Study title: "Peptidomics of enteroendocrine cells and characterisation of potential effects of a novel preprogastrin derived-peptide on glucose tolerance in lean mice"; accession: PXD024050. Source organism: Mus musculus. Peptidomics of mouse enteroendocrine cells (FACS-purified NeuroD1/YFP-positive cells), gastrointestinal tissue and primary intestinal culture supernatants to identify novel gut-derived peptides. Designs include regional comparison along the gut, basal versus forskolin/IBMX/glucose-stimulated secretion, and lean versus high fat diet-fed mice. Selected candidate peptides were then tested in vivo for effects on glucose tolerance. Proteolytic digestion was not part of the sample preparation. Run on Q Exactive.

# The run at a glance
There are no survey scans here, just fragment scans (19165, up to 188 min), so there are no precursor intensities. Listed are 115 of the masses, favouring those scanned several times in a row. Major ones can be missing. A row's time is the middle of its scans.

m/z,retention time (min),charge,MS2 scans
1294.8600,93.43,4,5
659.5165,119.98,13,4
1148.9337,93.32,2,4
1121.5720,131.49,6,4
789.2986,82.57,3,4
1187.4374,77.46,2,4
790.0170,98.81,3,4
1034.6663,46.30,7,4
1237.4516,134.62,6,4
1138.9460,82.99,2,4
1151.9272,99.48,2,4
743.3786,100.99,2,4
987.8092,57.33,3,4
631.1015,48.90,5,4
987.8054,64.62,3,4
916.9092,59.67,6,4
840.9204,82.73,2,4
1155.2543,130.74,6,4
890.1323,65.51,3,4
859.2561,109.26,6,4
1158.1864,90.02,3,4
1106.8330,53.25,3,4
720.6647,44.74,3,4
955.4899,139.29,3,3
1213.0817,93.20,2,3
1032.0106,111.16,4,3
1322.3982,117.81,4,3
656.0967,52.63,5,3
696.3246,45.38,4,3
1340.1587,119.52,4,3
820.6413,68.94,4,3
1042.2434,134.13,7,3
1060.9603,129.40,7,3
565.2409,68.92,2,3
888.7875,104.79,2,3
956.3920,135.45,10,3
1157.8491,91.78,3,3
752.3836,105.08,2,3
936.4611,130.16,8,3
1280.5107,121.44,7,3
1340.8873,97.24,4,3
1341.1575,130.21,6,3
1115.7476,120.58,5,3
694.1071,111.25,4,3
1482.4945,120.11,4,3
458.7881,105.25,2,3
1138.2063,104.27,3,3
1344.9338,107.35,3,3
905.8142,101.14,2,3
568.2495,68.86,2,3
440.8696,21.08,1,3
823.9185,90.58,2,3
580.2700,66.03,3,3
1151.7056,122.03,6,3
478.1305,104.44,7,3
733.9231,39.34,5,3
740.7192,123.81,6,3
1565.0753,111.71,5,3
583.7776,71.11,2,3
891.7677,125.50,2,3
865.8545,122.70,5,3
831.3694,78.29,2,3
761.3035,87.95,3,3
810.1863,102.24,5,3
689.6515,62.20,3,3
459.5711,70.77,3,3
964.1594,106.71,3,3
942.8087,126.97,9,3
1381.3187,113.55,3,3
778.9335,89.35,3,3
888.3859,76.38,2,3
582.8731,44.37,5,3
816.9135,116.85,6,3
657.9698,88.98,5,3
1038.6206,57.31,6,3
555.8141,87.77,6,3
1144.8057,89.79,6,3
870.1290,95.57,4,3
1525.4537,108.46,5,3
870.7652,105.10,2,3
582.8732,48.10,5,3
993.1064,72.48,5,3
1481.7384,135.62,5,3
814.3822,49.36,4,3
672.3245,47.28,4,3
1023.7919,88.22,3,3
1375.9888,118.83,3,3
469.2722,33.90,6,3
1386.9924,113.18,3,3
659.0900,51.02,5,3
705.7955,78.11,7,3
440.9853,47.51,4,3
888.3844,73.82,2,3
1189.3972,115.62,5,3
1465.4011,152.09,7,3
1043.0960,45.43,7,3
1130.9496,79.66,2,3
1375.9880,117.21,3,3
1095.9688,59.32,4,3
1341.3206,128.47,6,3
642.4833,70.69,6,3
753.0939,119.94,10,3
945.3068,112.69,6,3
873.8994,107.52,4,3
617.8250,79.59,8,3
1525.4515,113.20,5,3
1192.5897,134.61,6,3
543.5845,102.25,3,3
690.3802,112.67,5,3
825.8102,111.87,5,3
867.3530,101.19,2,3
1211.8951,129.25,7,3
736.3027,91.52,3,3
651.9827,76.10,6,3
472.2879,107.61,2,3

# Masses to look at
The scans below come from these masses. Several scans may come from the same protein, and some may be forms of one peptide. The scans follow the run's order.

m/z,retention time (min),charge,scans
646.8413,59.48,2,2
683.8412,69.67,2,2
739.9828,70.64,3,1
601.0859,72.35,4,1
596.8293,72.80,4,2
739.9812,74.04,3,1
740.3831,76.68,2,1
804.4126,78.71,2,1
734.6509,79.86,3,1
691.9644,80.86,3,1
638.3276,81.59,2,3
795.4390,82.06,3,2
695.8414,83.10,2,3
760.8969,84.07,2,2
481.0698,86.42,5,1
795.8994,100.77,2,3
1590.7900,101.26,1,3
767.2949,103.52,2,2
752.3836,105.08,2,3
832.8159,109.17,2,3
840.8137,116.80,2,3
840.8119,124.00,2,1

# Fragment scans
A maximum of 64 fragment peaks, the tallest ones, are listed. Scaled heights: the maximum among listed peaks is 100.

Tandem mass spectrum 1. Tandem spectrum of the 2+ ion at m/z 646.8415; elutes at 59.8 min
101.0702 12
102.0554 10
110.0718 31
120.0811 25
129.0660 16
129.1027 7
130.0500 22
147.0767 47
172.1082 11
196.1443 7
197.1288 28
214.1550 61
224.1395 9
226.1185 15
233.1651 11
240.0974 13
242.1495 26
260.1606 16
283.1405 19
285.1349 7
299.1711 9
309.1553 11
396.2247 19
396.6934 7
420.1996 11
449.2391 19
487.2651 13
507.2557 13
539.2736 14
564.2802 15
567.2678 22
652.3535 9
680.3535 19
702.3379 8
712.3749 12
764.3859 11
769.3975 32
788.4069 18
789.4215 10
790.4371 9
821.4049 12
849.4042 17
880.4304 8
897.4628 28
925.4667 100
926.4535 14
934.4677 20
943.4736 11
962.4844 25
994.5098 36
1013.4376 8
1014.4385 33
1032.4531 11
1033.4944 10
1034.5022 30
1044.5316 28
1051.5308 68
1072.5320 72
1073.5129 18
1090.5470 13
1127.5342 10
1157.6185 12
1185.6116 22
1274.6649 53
Peptide: QLGPQGPQHFIA (0.99)
Fragment assignments: 101.07 -> a1; 110.07 -> imm H; 120.08 -> imm F; 214.16 -> a2; 224.14 -> b2-18; 226.12 -> int. PQ; 242.15 -> b2; 283.14 -> int. GPQ; 285.13 -> int. HF; 299.17 -> b3; 396.22 -> b4; 420.20 -> int. GPQH; 487.27 -> y4; 507.26 -> b5-17; 564.28 -> b6-17; 712.37 -> y6; 769.40 -> y7; 788.41 -> b8-18; 880.43 -> y8-17; 897.46 -> y8; 925.47 -> b9-18; 926.45 -> b9-17; 943.47 -> b9; 994.51 -> y9; 1034.50 -> y10-17; 1051.53 -> y10; 1072.53 -> b10-18; 1073.51 -> b10-17; 1090.55 -> b10; 1185.61 -> b11-18

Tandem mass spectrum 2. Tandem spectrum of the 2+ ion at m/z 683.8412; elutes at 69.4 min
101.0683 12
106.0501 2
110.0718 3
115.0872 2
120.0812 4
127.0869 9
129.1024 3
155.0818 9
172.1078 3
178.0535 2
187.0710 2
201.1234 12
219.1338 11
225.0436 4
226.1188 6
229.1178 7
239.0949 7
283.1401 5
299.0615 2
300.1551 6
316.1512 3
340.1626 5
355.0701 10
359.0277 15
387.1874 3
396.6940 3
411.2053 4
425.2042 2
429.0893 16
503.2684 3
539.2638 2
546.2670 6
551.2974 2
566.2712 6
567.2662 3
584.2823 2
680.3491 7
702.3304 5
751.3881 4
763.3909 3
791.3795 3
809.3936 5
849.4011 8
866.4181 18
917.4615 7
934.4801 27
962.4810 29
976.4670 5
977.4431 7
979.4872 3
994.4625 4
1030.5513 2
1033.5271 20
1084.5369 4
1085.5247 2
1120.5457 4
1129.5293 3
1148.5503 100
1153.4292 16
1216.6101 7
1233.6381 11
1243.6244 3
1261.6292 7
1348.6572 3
Peptide: GPQGPQHFIADLS (0.99)
Fragment assignments: 106.05 -> y1; 110.07 -> imm H; 120.08 -> imm F; 127.09 -> a2; 155.08 -> b2; 187.07 -> int. AD; 201.12 -> y2-18; 219.13 -> y2; 226.12 -> int. PQ; 229.12 -> int. DL; 283.14 -> b3; 300.16 -> int. IAD; 316.15 -> y3-18; 340.16 -> b4; 387.19 -> y4-18; 425.20 -> b8^2; 566.27 -> b11-17^2; 702.33 -> b7; 849.40 -> b8; 962.48 -> b9; 1033.53 -> b10; 1084.54 -> y10; 1148.55 -> b11; 1233.64 -> a12; 1243.62 -> b12-18; 1261.63 -> b12

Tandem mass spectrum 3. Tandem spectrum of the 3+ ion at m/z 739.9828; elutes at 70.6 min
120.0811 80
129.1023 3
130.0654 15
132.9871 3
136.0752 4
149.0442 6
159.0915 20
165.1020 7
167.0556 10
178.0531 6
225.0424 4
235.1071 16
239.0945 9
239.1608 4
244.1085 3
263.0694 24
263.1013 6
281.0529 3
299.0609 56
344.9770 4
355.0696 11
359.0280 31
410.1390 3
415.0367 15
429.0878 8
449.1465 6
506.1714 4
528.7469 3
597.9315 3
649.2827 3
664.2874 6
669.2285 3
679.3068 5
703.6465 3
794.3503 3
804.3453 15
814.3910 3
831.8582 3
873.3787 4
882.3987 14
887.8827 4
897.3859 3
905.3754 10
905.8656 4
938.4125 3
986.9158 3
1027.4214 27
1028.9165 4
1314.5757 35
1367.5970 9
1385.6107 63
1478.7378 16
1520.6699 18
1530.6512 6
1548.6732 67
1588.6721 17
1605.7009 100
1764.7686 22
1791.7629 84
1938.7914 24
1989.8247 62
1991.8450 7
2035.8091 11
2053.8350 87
Peptide: QRPRMEEEEEAYGWM[+15.9949]DF-[-0.9840] (0.95)
Fragment assignments: 120.08 -> imm F; 136.08 -> imm Y; 159.09 -> imm W; 165.10 -> y1; 235.11 -> int. AY; 244.11 -> int. GW; 263.07 -> int. M[+15.9949]D; 449.15 -> int. WM[+15.9949]D; 506.17 -> int. GWM[+15.9949]D; 528.75 -> b8^2; 649.28 -> b10-17^2; 794.35 -> b13-18^2; 887.88 -> b14-17^2; 1027.42 -> b16^2; 1314.58 -> b10; 1367.60 -> b11-18; 1385.61 -> b11; 1520.67 -> a12; 1530.65 -> b12-18; 1548.67 -> b12; 1588.67 -> b13-17; 1605.70 -> b13; 1791.76 -> b14; 1989.82 -> b16-64; 2035.81 -> b16-18; 2053.84 -> b16

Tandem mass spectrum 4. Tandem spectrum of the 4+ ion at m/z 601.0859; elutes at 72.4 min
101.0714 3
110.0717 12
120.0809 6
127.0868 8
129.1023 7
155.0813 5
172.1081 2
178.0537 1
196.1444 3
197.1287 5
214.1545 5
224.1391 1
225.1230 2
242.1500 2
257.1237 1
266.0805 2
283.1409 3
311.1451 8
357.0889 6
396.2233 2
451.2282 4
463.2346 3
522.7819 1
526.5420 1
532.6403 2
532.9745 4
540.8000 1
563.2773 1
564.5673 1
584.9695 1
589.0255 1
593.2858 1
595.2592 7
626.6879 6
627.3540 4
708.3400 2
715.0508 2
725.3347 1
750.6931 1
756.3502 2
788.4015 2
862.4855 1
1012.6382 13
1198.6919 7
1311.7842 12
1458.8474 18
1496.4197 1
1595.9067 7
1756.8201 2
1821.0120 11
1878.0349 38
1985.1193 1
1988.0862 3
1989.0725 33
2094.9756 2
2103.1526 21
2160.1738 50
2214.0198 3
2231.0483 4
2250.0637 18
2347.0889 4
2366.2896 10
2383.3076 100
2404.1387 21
Compared with scan 1, this peptide measures about 1108.65 Da heavier. The peaks in common include scan 1's b2 and b4. Moved by the same mass: that scan's y4 to 1595.91 (y13 here), y6 to 1821.01 (y15 here), y7 to 1878.03 (y16 here), y9 to 2103.15 (y18 here), y10 to 2160.17 (y19 here).
Peptide: QLGPQGPQHFIADLSKKQRPR (0.99)
Fragment assignments: 101.07 -> a1; 110.07 -> imm H; 120.08 -> imm F; 127.09 -> int. GP-28; 155.08 -> int. GP; 214.15 -> a2; 224.14 -> b2-18; 225.12 -> b2-17; 242.15 -> b2; 283.14 -> int. GPQ; 396.22 -> b4; 463.23 -> b9-18^2; 526.54 -> y18^4; 532.64 -> y13^3; 540.80 -> y19^4; 626.69 -> y16^3; 788.40 -> b8-18; 862.49 -> y14^2; 1012.64 -> y8; 1198.69 -> y10; 1311.78 -> y11; 1458.85 -> y12; 1595.91 -> y13; 1821.01 -> y15; 1878.03 -> y16; 1988.09 -> y17-18; 1989.07 -> y17-17; 2103.15 -> y18; 2160.17 -> y19

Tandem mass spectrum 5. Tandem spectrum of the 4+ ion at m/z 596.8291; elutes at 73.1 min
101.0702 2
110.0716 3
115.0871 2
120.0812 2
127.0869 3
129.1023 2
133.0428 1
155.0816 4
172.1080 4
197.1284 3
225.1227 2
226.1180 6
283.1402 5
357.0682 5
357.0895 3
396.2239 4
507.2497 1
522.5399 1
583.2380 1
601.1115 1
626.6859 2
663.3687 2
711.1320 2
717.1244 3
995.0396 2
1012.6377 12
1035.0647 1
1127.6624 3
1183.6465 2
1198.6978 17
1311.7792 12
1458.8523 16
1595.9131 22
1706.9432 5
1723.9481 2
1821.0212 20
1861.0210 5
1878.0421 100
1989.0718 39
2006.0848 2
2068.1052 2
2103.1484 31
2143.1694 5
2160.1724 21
Relative to scan 4, the neutral mass is about 17.03 Da lighter. Shared peaks include that scan's y11, y12, y13, y15, y16, y16^3, y18 and y19. Moved by the same mass: scan 4's b2 to 225.12.
Peptide: [-17.0265]-QLGPQGPQHFIADLSKKQRPR (0.99)
Fragment assignments: 101.07 -> imm Q; 110.07 -> imm H; 120.08 -> imm F; 127.09 -> int. GP-28; 155.08 -> int. GP; 197.13 -> a2; 225.12 -> b2; 226.12 -> int. PQ; 283.14 -> int. GPQ; 396.22 -> int. LGPQ; 507.25 -> b5; 626.69 -> y16^3; 995.04 -> y17-17^2; 1012.64 -> y8; 1127.66 -> y9; 1198.70 -> y10; 1311.78 -> y11; 1458.85 -> y12; 1595.91 -> y13; 1706.94 -> y14-17; 1821.02 -> y15; 1861.02 -> y16-17; 1878.04 -> y16; 1989.07 -> y17-17; 2006.08 -> y17; 2103.15 -> y18; 2160.17 -> y19

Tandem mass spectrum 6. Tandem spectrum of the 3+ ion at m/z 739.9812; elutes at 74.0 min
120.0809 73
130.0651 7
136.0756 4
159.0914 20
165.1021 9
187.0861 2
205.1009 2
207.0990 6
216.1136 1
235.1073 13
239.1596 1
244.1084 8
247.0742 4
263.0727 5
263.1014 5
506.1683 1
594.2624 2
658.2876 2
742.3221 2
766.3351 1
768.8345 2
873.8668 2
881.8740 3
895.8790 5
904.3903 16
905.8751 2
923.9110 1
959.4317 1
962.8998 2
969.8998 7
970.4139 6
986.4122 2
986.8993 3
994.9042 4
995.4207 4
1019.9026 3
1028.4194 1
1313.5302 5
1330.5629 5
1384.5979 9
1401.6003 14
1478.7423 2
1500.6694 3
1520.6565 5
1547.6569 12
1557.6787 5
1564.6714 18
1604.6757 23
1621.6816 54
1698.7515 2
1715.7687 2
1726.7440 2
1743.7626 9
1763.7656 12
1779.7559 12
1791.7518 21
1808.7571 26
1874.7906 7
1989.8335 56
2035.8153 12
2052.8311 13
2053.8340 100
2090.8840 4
Peptide: QRPRM[+15.9949]EEEEEAYGWMDF-[-0.9840] (0.85); something unlisted (0.15)
Fragment assignments: 120.08 -> imm F; 136.08 -> imm Y; 159.09 -> imm W; 165.10 -> y1; 216.11 -> int. GW-28; 235.11 -> int. AY; 244.11 -> int. GW; 247.07 -> int. MD; 895.88 -> b14-17^2; 904.39 -> b14^2; 969.90 -> b15^2; 1313.53 -> b10-17; 1330.56 -> b10; 1401.60 -> b11; 1500.67 -> b12-64; 1547.66 -> b12-17; 1557.68 -> b13-64; 1564.67 -> b12; 1604.68 -> b13-17; 1621.68 -> b13; 1743.76 -> b14-64; 1989.83 -> b16-64; 2035.82 -> b16-18; 2053.83 -> b16

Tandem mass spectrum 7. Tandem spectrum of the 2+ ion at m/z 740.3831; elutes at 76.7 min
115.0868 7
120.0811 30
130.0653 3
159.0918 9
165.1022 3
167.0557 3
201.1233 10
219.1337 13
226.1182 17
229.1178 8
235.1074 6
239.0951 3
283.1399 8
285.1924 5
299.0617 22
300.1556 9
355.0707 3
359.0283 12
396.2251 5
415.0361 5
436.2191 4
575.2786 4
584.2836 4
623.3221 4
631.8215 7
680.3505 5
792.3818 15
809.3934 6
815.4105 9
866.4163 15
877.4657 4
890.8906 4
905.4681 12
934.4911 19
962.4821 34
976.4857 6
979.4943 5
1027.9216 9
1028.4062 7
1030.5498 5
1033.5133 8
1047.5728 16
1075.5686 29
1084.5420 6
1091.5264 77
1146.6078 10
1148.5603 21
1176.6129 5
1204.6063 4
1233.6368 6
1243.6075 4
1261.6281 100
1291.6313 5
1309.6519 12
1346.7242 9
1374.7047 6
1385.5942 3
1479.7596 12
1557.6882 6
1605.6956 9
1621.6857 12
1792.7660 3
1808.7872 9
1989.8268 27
Compared with scan 2, this peptide measures about 113.08 Da heavier. Shared peaks include that scan's y2 and y10. Moved by the same mass: that scan's b3 to 396.23 (b4 here), b7 to 815.41 (b8 here), b8 to 962.48 (b9 here), b9 to 1075.57 (b10 here), b10 to 1146.61 (b11 here).
Peptide: LGPQGPQHFIADLS (0.99)
Fragment assignments: 120.08 -> imm F; 201.12 -> y2-18; 219.13 -> y2; 283.14 -> int. GPQ; 300.16 -> int. IAD; 396.23 -> b4; 436.22 -> b5-17; 815.41 -> b8; 934.49 -> a9; 962.48 -> b9; 1047.57 -> a10; 1075.57 -> b10; 1084.54 -> y10; 1146.61 -> b11; 1233.64 -> a12; 1243.61 -> b12-18; 1261.63 -> b12; 1291.63 -> y12-18; 1309.65 -> y12; 1346.72 -> a13; 1374.70 -> b13; 1479.76 -> precursor

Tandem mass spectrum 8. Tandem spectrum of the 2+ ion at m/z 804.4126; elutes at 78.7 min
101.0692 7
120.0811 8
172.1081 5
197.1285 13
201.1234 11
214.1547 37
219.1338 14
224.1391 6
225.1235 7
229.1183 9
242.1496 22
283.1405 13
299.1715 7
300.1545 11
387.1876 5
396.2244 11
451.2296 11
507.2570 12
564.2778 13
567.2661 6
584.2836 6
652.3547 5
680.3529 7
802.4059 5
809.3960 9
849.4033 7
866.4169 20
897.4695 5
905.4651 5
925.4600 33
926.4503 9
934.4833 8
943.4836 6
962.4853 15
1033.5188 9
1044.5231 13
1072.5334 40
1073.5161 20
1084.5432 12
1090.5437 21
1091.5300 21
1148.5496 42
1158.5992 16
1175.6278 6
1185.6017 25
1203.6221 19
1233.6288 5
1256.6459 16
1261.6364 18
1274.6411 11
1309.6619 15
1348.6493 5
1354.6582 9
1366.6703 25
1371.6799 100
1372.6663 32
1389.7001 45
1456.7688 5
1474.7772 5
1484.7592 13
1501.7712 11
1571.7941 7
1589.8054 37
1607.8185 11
Compared with scan 7, the neutral mass is about 128.06 Da heavier. Recurring here: scan 7's y2, y10 and y12. Shifted by that mass: that scan's b8 to 943.48 (b9 here), b9 to 1090.54 (b10 here), b10 to 1203.62 (b11 here), b11 to 1274.64 (b12 here), b12 to 1389.70 (b13 here).
Peptide: QLGPQGPQHFIADLS (0.99)
Fragment assignments: 101.07 -> a1; 120.08 -> imm F; 201.12 -> y2-18; 214.15 -> a2; 219.13 -> y2; 224.14 -> b2-18; 225.12 -> b2-17; 229.12 -> int. DL; 242.15 -> b2; 283.14 -> int. GPQ; 299.17 -> b3; 300.15 -> int. IAD; 387.19 -> y4-18; 396.22 -> b4; 507.26 -> b5-17; 564.28 -> b6-17; 802.41 -> y7; 925.46 -> b9-18; 926.45 -> b9-17; 943.48 -> b9; 1072.53 -> b10-18; 1073.52 -> b10-17; 1084.54 -> y10; 1090.54 -> b10; 1175.63 -> a11; 1185.60 -> b11-18; 1203.62 -> b11; 1256.65 -> b12-18; 1274.64 -> b12; 1309.66 -> y12; 1348.65 -> y13-18; 1366.67 -> y13; 1371.68 -> b13-18; 1372.67 -> b13-17; 1389.70 -> b13; 1484.76 -> b14-18; 1607.82 -> precursor

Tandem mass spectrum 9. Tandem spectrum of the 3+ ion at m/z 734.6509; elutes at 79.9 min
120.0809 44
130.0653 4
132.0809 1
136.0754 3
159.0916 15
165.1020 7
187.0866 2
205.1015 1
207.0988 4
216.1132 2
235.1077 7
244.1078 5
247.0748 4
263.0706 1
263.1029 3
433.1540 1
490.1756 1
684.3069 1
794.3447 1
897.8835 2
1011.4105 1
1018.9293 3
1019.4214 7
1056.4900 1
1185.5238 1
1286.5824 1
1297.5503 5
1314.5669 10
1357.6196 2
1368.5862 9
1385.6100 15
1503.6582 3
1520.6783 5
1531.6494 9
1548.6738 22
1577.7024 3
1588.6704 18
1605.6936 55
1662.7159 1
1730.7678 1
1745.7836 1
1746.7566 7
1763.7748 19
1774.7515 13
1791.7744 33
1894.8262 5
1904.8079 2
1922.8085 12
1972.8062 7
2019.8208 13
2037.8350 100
Against scan 6, the neutral mass is about 15.99 Da lighter. Recurring here: scan 6's y1. Moved by the same mass: that scan's b10 to 1314.57, b11 to 1385.61, b12 to 1548.67, b13 to 1605.69, b16 to 2037.84.
Peptide: QRPRMEEEEEAYGWMDF-[-0.9840] (0.99)
Fragment assignments: 120.08 -> imm F; 136.08 -> imm Y; 159.09 -> imm W; 165.10 -> y1; 216.11 -> int. GW-28; 235.11 -> int. AY; 244.11 -> int. GW; 247.07 -> int. MD; 433.15 -> int. WMD; 490.18 -> int. GWMD; 684.31 -> b11-18^2; 794.34 -> b13-18^2; 1019.42 -> b16^2; 1056.49 -> b8; 1185.52 -> b9; 1286.58 -> a10; 1297.55 -> b10-17; 1314.57 -> b10; 1357.62 -> a11; 1368.59 -> b11-17; 1385.61 -> b11; 1520.68 -> a12; 1531.65 -> b12-17; 1548.67 -> b12; 1577.70 -> a13; 1588.67 -> b13-17; 1605.69 -> b13; 1763.77 -> a14; 1774.75 -> b14-17; 1791.77 -> b14; 1894.83 -> a15; 1904.81 -> b15-18; 1922.81 -> b15; 2019.82 -> b16-18; 2037.84 -> b16

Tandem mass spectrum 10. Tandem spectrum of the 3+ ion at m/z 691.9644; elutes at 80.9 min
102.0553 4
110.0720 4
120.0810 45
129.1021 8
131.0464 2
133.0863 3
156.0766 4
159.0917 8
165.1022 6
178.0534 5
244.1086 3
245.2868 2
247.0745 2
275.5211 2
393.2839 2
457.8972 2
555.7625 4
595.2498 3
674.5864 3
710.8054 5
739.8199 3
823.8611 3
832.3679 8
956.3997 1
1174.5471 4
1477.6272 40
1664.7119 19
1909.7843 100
Against scan 9, the neutral mass is about 128.06 Da lighter. Shared peaks include scan 9's y1. Moved by the same mass: that scan's b13 to 1477.63 (b12 here), b16 to 1909.78 (b15 here).
Peptide: RPRMEEEEEAYGWMDF-[-0.9840] (0.90)
Fragment assignments: 102.06 -> imm E; 120.08 -> imm F; 159.09 -> imm W; 165.10 -> y1; 244.11 -> int. GW; 247.07 -> int. MD; 710.81 -> b11^2; 823.86 -> b13-17^2; 832.37 -> b13^2; 1477.63 -> b12; 1909.78 -> b15

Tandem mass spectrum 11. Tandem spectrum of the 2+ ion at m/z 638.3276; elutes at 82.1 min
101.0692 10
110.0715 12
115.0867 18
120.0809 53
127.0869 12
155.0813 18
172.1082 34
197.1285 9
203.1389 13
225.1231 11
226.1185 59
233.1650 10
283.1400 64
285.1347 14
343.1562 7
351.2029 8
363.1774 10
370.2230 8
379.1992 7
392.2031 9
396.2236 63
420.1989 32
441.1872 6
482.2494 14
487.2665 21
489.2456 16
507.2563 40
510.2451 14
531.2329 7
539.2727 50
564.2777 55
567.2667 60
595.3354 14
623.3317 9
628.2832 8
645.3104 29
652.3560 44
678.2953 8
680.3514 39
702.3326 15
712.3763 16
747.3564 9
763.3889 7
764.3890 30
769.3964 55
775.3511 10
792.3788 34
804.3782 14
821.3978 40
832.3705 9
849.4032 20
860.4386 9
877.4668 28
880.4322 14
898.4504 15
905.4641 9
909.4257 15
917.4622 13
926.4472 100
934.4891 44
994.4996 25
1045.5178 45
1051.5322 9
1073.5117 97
Compared with scan 1, the neutral mass is about 17.03 Da lighter. The peaks in common include that scan's y4, y6, y7 and y10. Moved by the same mass: that scan's b2 to 225.12, b4 to 379.20, b9 to 926.45, b10 to 1073.51.
Peptide: [-17.0265]-QLGPQGPQHFIA (0.99)
Fragment assignments: 110.07 -> imm H; 120.08 -> imm F; 197.13 -> a2; 203.14 -> y2; 225.12 -> b2; 283.14 -> int. GPQ; 351.20 -> a4; 363.18 -> int. PQH; 379.20 -> b4; 396.22 -> int. LGPQ; 420.20 -> int. GPQH; 487.27 -> y4; 489.25 -> b5-18; 507.26 -> b5; 510.25 -> int. PQHF; 564.28 -> b6; 623.33 -> int. PQHFI; 645.31 -> int. PQGPQH; 712.38 -> y6; 769.40 -> y7; 880.43 -> y8-17; 898.45 -> a9; 909.43 -> b9-17; 926.45 -> b9; 1045.52 -> a10; 1051.53 -> y10; 1073.51 -> b10

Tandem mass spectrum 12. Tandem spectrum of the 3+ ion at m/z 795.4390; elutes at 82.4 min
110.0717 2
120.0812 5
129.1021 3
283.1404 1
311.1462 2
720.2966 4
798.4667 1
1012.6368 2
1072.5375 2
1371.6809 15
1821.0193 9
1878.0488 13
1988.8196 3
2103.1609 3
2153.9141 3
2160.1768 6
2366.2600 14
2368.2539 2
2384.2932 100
The same neutral mass as scan 5, in a different charge state, but 9 min later. The peaks in common include scan 5's y8, y15, y16, y18 and y19.
Peptide: [-17.0265]-QLGPQGPQHFIADLSKKQRPR (0.90)
Fragment assignments: 110.07 -> imm H; 120.08 -> imm F; 283.14 -> int. GPQ; 798.47 -> y13^2; 1012.64 -> y8; 1821.02 -> y15; 1878.05 -> y16; 2103.16 -> y18; 2160.18 -> y19; 2384.29 -> precursor

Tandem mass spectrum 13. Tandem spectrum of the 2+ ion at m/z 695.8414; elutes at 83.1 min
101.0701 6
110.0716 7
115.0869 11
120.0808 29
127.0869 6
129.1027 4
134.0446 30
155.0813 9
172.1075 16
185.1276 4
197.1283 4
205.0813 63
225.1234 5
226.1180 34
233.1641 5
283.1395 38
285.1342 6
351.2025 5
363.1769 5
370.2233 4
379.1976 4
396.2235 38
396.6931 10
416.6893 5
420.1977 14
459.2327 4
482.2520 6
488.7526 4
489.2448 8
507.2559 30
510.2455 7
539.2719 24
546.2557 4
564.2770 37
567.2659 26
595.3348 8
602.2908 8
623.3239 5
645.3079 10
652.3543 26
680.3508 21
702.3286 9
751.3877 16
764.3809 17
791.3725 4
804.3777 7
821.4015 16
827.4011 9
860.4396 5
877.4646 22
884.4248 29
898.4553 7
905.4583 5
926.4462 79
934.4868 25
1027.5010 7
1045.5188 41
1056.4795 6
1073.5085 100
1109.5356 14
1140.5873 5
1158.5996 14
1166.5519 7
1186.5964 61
Relative to scan 11, this peptide measures about 115.03 Da heavier. Shared peaks include scan 11's b2, b4, b5, b6, b9 and b10. Moved by the same mass: that scan's y4 to 602.29 (y5 here), y6 to 827.40 (y7 here), y7 to 884.42 (y8 here), y10 to 1166.55 (y11 here).
Peptide: [-17.0265]-QLGPQGPQHFIAD (0.99)
Fragment assignments: 101.07 -> imm Q; 110.07 -> imm H; 120.08 -> imm F; 127.09 -> int. GP-28; 134.04 -> y1; 155.08 -> int. GP; 185.13 -> int. IA; 197.13 -> a2; 205.08 -> y2; 225.12 -> b2; 226.12 -> int. PQ; 283.14 -> int. GPQ; 285.13 -> int. HF; 351.20 -> a4; 363.18 -> int. PQH; 379.20 -> b4; 396.22 -> int. LGPQ; 420.20 -> int. GPQH; 489.24 -> b5-18; 507.26 -> b5; 510.25 -> int. PQHF; 564.28 -> b6; 602.29 -> y5; 645.31 -> int. PQGPQH; 827.40 -> y7; 884.42 -> y8; 898.46 -> a9; 926.45 -> b9; 1045.52 -> a10; 1056.48 -> b10-17; 1073.51 -> b10; 1109.54 -> y10; 1158.60 -> a11; 1166.55 -> y11; 1186.60 -> b11

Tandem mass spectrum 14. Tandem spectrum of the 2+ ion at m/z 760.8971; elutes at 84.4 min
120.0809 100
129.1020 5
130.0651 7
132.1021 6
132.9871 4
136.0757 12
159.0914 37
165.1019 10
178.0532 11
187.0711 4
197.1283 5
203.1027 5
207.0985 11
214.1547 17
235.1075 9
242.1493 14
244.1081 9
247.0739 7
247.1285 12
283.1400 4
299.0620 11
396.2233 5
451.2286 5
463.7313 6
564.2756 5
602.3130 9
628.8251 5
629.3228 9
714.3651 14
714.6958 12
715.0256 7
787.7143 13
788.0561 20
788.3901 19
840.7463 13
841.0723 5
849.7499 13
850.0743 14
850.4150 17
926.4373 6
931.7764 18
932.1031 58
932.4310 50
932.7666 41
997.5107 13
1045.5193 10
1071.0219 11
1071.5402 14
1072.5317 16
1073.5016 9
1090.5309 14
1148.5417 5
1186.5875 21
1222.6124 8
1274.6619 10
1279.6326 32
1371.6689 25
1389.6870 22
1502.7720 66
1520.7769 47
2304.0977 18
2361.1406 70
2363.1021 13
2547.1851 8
Against scan 8, this peptide measures about 87.03 Da lighter. Recurring here: scan 8's b2, b4, b10, b12 and b13. Shifted by that mass: that scan's y2 to 132.10 (y1 here), y10 to 997.51 (y9 here), y12 to 1222.61 (y11 here), y13 to 1279.63 (y12 here).
Peptide: QLGPQGPQHFIADL (0.99)
Fragment assignments: 120.08 -> imm F; 132.10 -> y1; 214.15 -> a2; 242.15 -> b2; 247.13 -> y2; 283.14 -> int. GPQ; 396.22 -> b4; 463.73 -> b9-17^2; 564.28 -> b6-17; 602.31 -> b11^2; 628.83 -> b12-18^2; 629.32 -> b12-17^2; 788.39 -> b8-18; 926.44 -> b9-17; 997.51 -> y9; 1072.53 -> b10-18; 1073.50 -> b10-17; 1090.53 -> b10; 1186.59 -> b11-17; 1222.61 -> y11; 1274.66 -> b12; 1279.63 -> y12; 1371.67 -> b13-18; 1389.69 -> b13; 1520.78 -> precursor

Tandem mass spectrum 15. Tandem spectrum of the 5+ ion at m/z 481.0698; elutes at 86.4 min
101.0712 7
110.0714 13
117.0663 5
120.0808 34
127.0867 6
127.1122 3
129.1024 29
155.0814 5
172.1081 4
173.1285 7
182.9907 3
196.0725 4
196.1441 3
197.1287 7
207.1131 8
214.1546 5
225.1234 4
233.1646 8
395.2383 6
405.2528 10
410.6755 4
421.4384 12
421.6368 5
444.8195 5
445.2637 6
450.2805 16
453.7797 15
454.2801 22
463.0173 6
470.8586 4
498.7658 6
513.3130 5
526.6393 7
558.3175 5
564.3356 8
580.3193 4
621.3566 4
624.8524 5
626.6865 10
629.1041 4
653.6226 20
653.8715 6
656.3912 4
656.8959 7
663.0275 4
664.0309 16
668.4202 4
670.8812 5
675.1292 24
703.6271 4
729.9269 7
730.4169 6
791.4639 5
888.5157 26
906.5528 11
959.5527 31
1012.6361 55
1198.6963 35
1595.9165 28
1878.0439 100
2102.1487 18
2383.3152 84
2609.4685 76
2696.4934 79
The same neutral mass as scan 4, at another charge, but 14 min later. Shared peaks include that scan's y8, y10, y13, y16 and y16^3.
Peptide: QLGPQGPQHFIADLSKKQRPR (0.90)
Fragment assignments: 101.07 -> a1; 110.07 -> imm H; 120.08 -> imm F; 214.15 -> a2; 225.12 -> b2-17; 421.44 -> y18^5; 421.64 -> y18^5 M+1; 450.28 -> y7^2; 564.34 -> y9^2; 626.69 -> y16^3; 656.39 -> y11^2; 729.93 -> y12^2; 1012.64 -> y8; 1198.70 -> y10; 1595.92 -> y13; 1878.04 -> y16

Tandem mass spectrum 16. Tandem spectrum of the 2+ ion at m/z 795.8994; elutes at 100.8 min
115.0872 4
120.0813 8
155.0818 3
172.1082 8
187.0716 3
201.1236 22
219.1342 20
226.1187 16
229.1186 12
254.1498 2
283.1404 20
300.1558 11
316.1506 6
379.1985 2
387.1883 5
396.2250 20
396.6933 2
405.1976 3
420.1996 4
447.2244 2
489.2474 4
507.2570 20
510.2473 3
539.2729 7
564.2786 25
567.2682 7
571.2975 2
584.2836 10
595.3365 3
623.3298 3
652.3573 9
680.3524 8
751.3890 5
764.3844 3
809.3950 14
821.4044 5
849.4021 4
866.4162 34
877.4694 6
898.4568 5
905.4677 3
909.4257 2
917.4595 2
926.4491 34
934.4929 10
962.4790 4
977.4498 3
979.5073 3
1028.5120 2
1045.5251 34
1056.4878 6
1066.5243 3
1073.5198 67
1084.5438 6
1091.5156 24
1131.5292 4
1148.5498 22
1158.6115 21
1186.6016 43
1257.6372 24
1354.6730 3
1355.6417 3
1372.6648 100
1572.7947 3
Against scan 8, this peptide measures about 17.03 Da lighter. The peaks in common include scan 8's y2 and y10. Moved by the same mass: scan 8's b4 to 379.20, b9 to 926.45, b10 to 1073.52, b11 to 1186.60, b12 to 1257.64.
Peptide: [-17.0265]-QLGPQGPQHFIADLS (0.99)
Fragment assignments: 120.08 -> imm F; 155.08 -> int. GP; 187.07 -> int. AD; 201.12 -> y2-18; 219.13 -> y2; 226.12 -> int. PQ; 229.12 -> int. DL; 254.15 -> a3; 283.14 -> int. GPQ; 300.16 -> int. IAD; 316.15 -> y3-18; 379.20 -> b4; 387.19 -> y4-18; 396.23 -> int. LGPQ; 405.20 -> y4; 420.20 -> int. GPQH; 447.22 -> int. FIAD; 489.25 -> b5-18; 507.26 -> b5; 510.25 -> int. PQHF; 564.28 -> b6; 623.33 -> int. PQHFI; 898.46 -> a9; 909.43 -> b9-17; 926.45 -> b9; 1045.53 -> a10; 1056.49 -> b10-17; 1066.52 -> y10-18; 1073.52 -> b10; 1084.54 -> y10; 1158.61 -> a11; 1186.60 -> b11; 1257.64 -> b12; 1355.64 -> b13-17; 1372.66 -> b13

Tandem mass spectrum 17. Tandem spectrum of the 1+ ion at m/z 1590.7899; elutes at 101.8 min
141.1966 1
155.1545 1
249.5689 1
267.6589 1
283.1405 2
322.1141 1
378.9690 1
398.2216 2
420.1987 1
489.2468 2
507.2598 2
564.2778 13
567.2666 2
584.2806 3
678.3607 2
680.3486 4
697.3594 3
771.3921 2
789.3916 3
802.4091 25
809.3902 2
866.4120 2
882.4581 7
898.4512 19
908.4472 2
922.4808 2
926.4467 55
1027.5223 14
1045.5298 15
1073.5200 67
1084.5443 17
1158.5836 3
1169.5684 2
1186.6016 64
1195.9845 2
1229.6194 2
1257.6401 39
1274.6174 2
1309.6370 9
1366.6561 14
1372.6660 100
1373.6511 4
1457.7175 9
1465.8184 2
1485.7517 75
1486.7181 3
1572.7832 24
The same neutral mass as scan 16, at another charge. Shared peaks include scan 16's b5, b6, b9, b10, b11, b12, b13 and y10.
Peptide: [-17.0265]-QLGPQGPQHFIADLS (0.99)
Fragment assignments: 283.14 -> int. GPQ; 398.22 -> int. HFI; 420.20 -> int. GPQH; 507.26 -> b5; 564.28 -> b6; 789.39 -> b8; 802.41 -> y7; 898.45 -> a9; 908.45 -> b9-18; 926.45 -> b9; 1027.52 -> y9; 1045.53 -> a10; 1073.52 -> b10; 1084.54 -> y10; 1169.57 -> b11-17; 1186.60 -> b11; 1257.64 -> b12; 1372.67 -> b13; 1485.75 -> b14; 1572.78 -> precursor-18

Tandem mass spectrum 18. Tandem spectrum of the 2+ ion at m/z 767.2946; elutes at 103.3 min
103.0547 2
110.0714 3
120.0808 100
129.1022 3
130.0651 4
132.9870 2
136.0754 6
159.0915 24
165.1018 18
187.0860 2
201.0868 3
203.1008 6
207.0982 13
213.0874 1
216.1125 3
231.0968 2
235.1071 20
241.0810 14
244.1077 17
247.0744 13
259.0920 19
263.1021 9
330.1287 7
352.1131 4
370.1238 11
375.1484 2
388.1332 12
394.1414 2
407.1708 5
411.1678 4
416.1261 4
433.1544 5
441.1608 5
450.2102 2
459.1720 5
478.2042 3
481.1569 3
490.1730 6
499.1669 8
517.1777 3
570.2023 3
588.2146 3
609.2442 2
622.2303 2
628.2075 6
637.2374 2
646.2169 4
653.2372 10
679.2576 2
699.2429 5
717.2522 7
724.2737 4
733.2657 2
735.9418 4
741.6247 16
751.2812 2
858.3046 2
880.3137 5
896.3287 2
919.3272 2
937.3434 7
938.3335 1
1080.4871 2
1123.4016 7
Compared with scan 9, this peptide measures about 668.36 Da lighter. Recurring here: scan 9's y1. Shifted by that mass: scan 9's b8 to 388.13 (b3 here), b9 to 517.18 (b4 here), b10 to 646.22 (b5 here), b11 to 717.25 (b6 here), b12 to 880.31 (b7 here).
Peptide: EEEEEAYGWMDF-[-0.9840] (0.99)
Fragment assignments: 120.08 -> imm F; 136.08 -> imm Y; 159.09 -> imm W; 165.10 -> y1; 201.09 -> int. EA; 216.11 -> int. GW-28; 231.10 -> a2; 235.11 -> int. AY; 241.08 -> b2-18; 244.11 -> int. GW; 247.07 -> int. MD; 259.09 -> b2; 330.13 -> int. EEA; 370.12 -> b3-18; 375.15 -> int. GWM; 388.13 -> b3; 407.17 -> int. YGW; 411.17 -> y3; 433.15 -> int. WMD; 459.17 -> int. EEEA; 478.20 -> int. AYGW; 490.17 -> int. GWMD; 499.17 -> b4-18; 517.18 -> b4; 628.21 -> b5-18; 646.22 -> b5; 699.24 -> b6-18; 717.25 -> b6; 880.31 -> b7; 919.33 -> b8-18; 937.34 -> b8; 1123.40 -> b9

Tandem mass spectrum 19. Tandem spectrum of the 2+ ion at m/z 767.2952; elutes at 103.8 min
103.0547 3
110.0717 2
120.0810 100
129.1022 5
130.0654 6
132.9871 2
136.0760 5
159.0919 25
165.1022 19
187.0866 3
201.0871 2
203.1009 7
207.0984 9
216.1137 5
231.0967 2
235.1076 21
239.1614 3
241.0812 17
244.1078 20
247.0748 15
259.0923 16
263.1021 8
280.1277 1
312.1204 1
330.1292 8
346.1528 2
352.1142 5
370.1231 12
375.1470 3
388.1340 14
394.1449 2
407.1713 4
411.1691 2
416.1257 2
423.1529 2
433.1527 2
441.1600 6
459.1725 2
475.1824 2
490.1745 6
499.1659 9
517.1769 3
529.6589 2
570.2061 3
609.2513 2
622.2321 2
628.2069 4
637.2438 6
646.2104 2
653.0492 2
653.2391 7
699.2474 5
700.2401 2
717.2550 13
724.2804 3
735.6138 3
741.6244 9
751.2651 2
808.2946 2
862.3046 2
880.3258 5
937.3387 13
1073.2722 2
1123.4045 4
The same precursor as scan 18. The peaks in common include scan 18's b4, b5, b6, b7, b8, b9, y1 and y3.
Peptide: EEEEEAYGWMDF-[-0.9840] (0.99)
Fragment assignments: 120.08 -> imm F; 136.08 -> imm Y; 159.09 -> imm W; 165.10 -> y1; 201.09 -> int. EA; 216.11 -> int. GW-28; 231.10 -> a2; 235.11 -> int. AY; 241.08 -> b2-18; 244.11 -> int. GW; 247.07 -> int. MD; 259.09 -> b2; 280.13 -> y2; 312.12 -> int. EEA-18; 330.13 -> int. EEA; 370.12 -> b3-18; 375.15 -> int. GWM; 388.13 -> b3; 407.17 -> int. YGW; 411.17 -> y3; 433.15 -> int. WMD; 459.17 -> int. EEEA; 490.17 -> int. GWMD; 499.17 -> b4-18; 517.18 -> b4; 628.21 -> b5-18; 646.21 -> b5; 699.25 -> b6-18; 717.26 -> b6; 862.30 -> b7-18; 880.33 -> b7; 937.34 -> b8; 1123.40 -> b9

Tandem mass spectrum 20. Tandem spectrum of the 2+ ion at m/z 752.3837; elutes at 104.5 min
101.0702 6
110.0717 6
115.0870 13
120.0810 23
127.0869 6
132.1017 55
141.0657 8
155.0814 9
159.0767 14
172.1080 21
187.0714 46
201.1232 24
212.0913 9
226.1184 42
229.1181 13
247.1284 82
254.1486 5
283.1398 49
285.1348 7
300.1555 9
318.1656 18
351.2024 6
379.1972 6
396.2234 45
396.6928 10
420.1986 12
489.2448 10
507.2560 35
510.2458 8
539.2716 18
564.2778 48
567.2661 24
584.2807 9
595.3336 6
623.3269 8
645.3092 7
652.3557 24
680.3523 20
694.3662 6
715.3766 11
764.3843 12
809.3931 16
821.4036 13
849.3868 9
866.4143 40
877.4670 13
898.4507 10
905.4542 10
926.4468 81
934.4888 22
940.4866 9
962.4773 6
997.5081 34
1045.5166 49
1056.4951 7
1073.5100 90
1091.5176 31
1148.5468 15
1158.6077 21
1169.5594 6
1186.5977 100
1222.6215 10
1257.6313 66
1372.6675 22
Against scan 14, the neutral mass is about 17.03 Da lighter. Recurring here: that scan's y1, y2, y9 and y11. Moved by the same mass: scan 14's b4 to 379.20, b10 to 1073.51, b12 to 1257.63, b13 to 1372.67.
Peptide: [-17.0265]-QLGPQGPQHFIADL (0.99)
Fragment assignments: 101.07 -> imm Q; 110.07 -> imm H; 120.08 -> imm F; 127.09 -> int. GP-28; 132.10 -> y1; 155.08 -> int. GP; 159.08 -> int. AD-28; 187.07 -> int. AD; 226.12 -> int. PQ; 229.12 -> y2-18; 247.13 -> y2; 254.15 -> a3; 283.14 -> int. GPQ; 285.13 -> int. HF; 300.16 -> y3-18; 318.17 -> y3; 351.20 -> a4; 379.20 -> b4; 396.22 -> int. LGPQ; 420.20 -> int. GPQH; 489.24 -> b5-18; 507.26 -> b5; 510.25 -> int. PQHF; 564.28 -> b6; 623.33 -> int. PQHFI; 645.31 -> int. PQGPQH; 694.37 -> int. PQHFIA; 715.38 -> y6; 898.45 -> a9; 926.45 -> b9; 940.49 -> y8; 997.51 -> y9; 1045.52 -> a10; 1056.50 -> b10-17; 1073.51 -> b10; 1158.61 -> a11; 1186.60 -> b11; 1222.62 -> y11; 1257.63 -> b12; 1372.67 -> b13

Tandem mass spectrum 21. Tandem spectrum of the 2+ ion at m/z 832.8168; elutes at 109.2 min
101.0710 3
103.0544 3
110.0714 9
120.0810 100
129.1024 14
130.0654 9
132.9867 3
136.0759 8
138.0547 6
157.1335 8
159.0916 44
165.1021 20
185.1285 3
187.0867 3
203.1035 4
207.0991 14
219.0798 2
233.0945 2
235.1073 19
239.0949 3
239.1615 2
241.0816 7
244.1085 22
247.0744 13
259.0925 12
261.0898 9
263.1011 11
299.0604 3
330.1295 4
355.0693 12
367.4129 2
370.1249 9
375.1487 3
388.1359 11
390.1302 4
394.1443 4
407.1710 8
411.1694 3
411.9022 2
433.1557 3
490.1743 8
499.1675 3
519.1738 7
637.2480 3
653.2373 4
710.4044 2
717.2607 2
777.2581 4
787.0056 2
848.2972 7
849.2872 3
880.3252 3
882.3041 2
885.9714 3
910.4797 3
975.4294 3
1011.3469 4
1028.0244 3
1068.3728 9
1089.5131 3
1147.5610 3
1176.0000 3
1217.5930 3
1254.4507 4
Compared with scan 19, the neutral mass is about 131.04 Da heavier. The peaks in common include scan 19's y1 and y3. Shifted by that mass: scan 19's b2 to 390.13 (b3 here), b3 to 519.17 (b4 here), b5 to 777.26 (b6 here), b6 to 848.30 (b7 here), b7 to 1011.35 (b8 here).
Peptide: MEEEEEAYGWMDF-[-0.9840] (0.99)
Fragment assignments: 120.08 -> imm F; 136.08 -> imm Y; 159.09 -> imm W; 165.10 -> y1; 219.08 -> int. MD-28; 233.09 -> a2; 235.11 -> int. AY; 241.08 -> int. EE-18; 244.11 -> int. GW; 247.07 -> int. MD; 259.09 -> int. EE; 261.09 -> b2; 330.13 -> int. EEA; 370.12 -> int. EEE-18; 375.15 -> int. GWM; 388.14 -> int. EEE; 390.13 -> b3; 407.17 -> int. YGW; 411.17 -> y3; 433.16 -> int. WMD; 490.17 -> int. GWMD; 519.17 -> b4; 777.26 -> b6; 848.30 -> b7; 1011.35 -> b8; 1068.37 -> b9; 1254.45 -> b10

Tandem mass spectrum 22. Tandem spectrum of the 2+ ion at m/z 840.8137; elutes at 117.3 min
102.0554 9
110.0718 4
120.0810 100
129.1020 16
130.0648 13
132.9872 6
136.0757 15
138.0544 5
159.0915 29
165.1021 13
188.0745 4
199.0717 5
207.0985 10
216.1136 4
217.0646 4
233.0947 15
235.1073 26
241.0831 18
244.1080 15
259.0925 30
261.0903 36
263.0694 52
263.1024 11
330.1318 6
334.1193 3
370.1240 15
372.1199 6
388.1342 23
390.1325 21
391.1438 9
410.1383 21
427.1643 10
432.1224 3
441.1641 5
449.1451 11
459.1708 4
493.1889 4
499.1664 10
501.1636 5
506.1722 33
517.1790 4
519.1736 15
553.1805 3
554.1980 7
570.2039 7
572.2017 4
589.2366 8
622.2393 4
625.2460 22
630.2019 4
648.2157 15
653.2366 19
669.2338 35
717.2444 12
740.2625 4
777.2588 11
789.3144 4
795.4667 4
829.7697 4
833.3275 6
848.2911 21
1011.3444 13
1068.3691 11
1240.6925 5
Relative to scan 21, the neutral mass is about 15.99 Da heavier. Recurring here: scan 21's b2, b3, b4, b6, b7, b9 and y1. Shifted by that mass: that scan's y3 to 427.16.
Peptide: MEEEEEAYGWM[+15.9949]DF-[-0.9840] (0.99)
Fragment assignments: 102.06 -> imm E; 120.08 -> imm F; 136.08 -> imm Y; 159.09 -> imm W; 165.10 -> y1; 233.09 -> a2; 261.09 -> b2; 370.12 -> int. EEE-18; 372.12 -> b3-18; 388.13 -> int. EEE; 390.13 -> b3; 391.14 -> int. GWM[+15.9949]; 427.16 -> y3; 449.15 -> int. WM[+15.9949]D; 459.17 -> int. EEEA; 493.19 -> int. EEAY; 501.16 -> b4-18; 506.17 -> int. GWM[+15.9949]D; 517.18 -> int. EEEE; 519.17 -> b4; 630.20 -> b5-18; 648.22 -> b5; 777.26 -> b6; 833.33 -> y6; 848.29 -> b7; 1068.37 -> b9

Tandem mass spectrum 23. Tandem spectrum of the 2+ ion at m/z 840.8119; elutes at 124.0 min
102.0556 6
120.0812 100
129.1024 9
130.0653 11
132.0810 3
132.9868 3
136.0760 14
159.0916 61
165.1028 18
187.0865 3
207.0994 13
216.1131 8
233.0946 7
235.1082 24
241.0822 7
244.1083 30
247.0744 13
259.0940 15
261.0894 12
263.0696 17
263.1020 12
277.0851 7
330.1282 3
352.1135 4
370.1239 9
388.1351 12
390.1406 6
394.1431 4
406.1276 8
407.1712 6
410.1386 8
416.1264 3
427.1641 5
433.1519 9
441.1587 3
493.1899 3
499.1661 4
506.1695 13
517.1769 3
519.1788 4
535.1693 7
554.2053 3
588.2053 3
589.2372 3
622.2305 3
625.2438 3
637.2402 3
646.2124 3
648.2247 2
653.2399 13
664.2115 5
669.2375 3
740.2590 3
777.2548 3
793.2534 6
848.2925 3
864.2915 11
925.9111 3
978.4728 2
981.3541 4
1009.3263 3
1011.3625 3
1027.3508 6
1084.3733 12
Against scan 21, this peptide measures about 15.99 Da heavier. Shared peaks include that scan's y1. Shifted by that mass: that scan's b2 to 277.09, b3 to 406.13, b4 to 535.17, b6 to 793.25, b7 to 864.29.
Peptide: M[+15.9949]EEEEEAYGWMDF-[-0.9840] (0.99)
Fragment assignments: 102.06 -> imm E; 120.08 -> imm F; 136.08 -> imm Y; 159.09 -> imm W; 165.10 -> y1; 216.11 -> int. GW-28; 235.11 -> int. AY; 241.08 -> int. EE-18; 244.11 -> int. GW; 247.07 -> int. MD; 259.09 -> int. EE; 277.09 -> b2; 330.13 -> int. EEA; 370.12 -> int. EEE-18; 388.14 -> int. EEE; 406.13 -> b3; 407.17 -> int. YGW; 433.15 -> int. WMD; 493.19 -> int. EEAY; 517.18 -> int. EEEE; 535.17 -> b4; 664.21 -> b5; 793.25 -> b6; 864.29 -> b7; 1027.35 -> b8; 1084.37 -> b9

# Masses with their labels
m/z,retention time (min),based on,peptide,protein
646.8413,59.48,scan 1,QLGPQGPQHFIA,Gast
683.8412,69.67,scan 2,GPQGPQHFIADLS,Gast
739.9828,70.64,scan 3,QRPRMEEEEEAYGWM[+15.9949]DF-[-0.9840],Gast
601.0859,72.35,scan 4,QLGPQGPQHFIADLSKKQRPR,Gast
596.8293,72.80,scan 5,[-17.0265]-QLGPQGPQHFIADLSKKQRPR,Gast
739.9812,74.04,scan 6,QRPRM[+15.9949]EEEEEAYGWMDF-[-0.9840],Gast
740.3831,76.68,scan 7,LGPQGPQHFIADLS,Gast
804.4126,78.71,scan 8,QLGPQGPQHFIADLS,Gast
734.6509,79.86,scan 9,QRPRMEEEEEAYGWMDF-[-0.9840],Gast
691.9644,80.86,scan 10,RPRMEEEEEAYGWMDF-[-0.9840],Gast
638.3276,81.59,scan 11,[-17.0265]-QLGPQGPQHFIA,Gast
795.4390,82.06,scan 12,[-17.0265]-QLGPQGPQHFIADLSKKQRPR,Gast
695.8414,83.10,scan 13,[-17.0265]-QLGPQGPQHFIAD,Gast
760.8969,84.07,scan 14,QLGPQGPQHFIADL,Gast
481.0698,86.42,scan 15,QLGPQGPQHFIADLSKKQRPR,Gast
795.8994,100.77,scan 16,[-17.0265]-QLGPQGPQHFIADLS,Gast
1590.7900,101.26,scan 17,[-17.0265]-QLGPQGPQHFIADLS,Gast
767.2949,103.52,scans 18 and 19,EEEEEAYGWMDF-[-0.9840],Gast
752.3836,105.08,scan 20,[-17.0265]-QLGPQGPQHFIADL,Gast
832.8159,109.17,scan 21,MEEEEEAYGWMDF-[-0.9840],Gast
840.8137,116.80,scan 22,MEEEEEAYGWM[+15.9949]DF-[-0.9840],Gast
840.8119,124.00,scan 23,M[+15.9949]EEEEEAYGWMDF-[-0.9840],Gast

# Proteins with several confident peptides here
- Scans 1, 2, 3, 4, 5, 6, 7, 8, 9, 10, 11, 12, 13, 14, 15, 16, 17, 18, 19, 20, 21, 22 and 23: 11 peptides of Gastrin (Gast, P48757). These scans cover residues 59-92 of its 101 residues.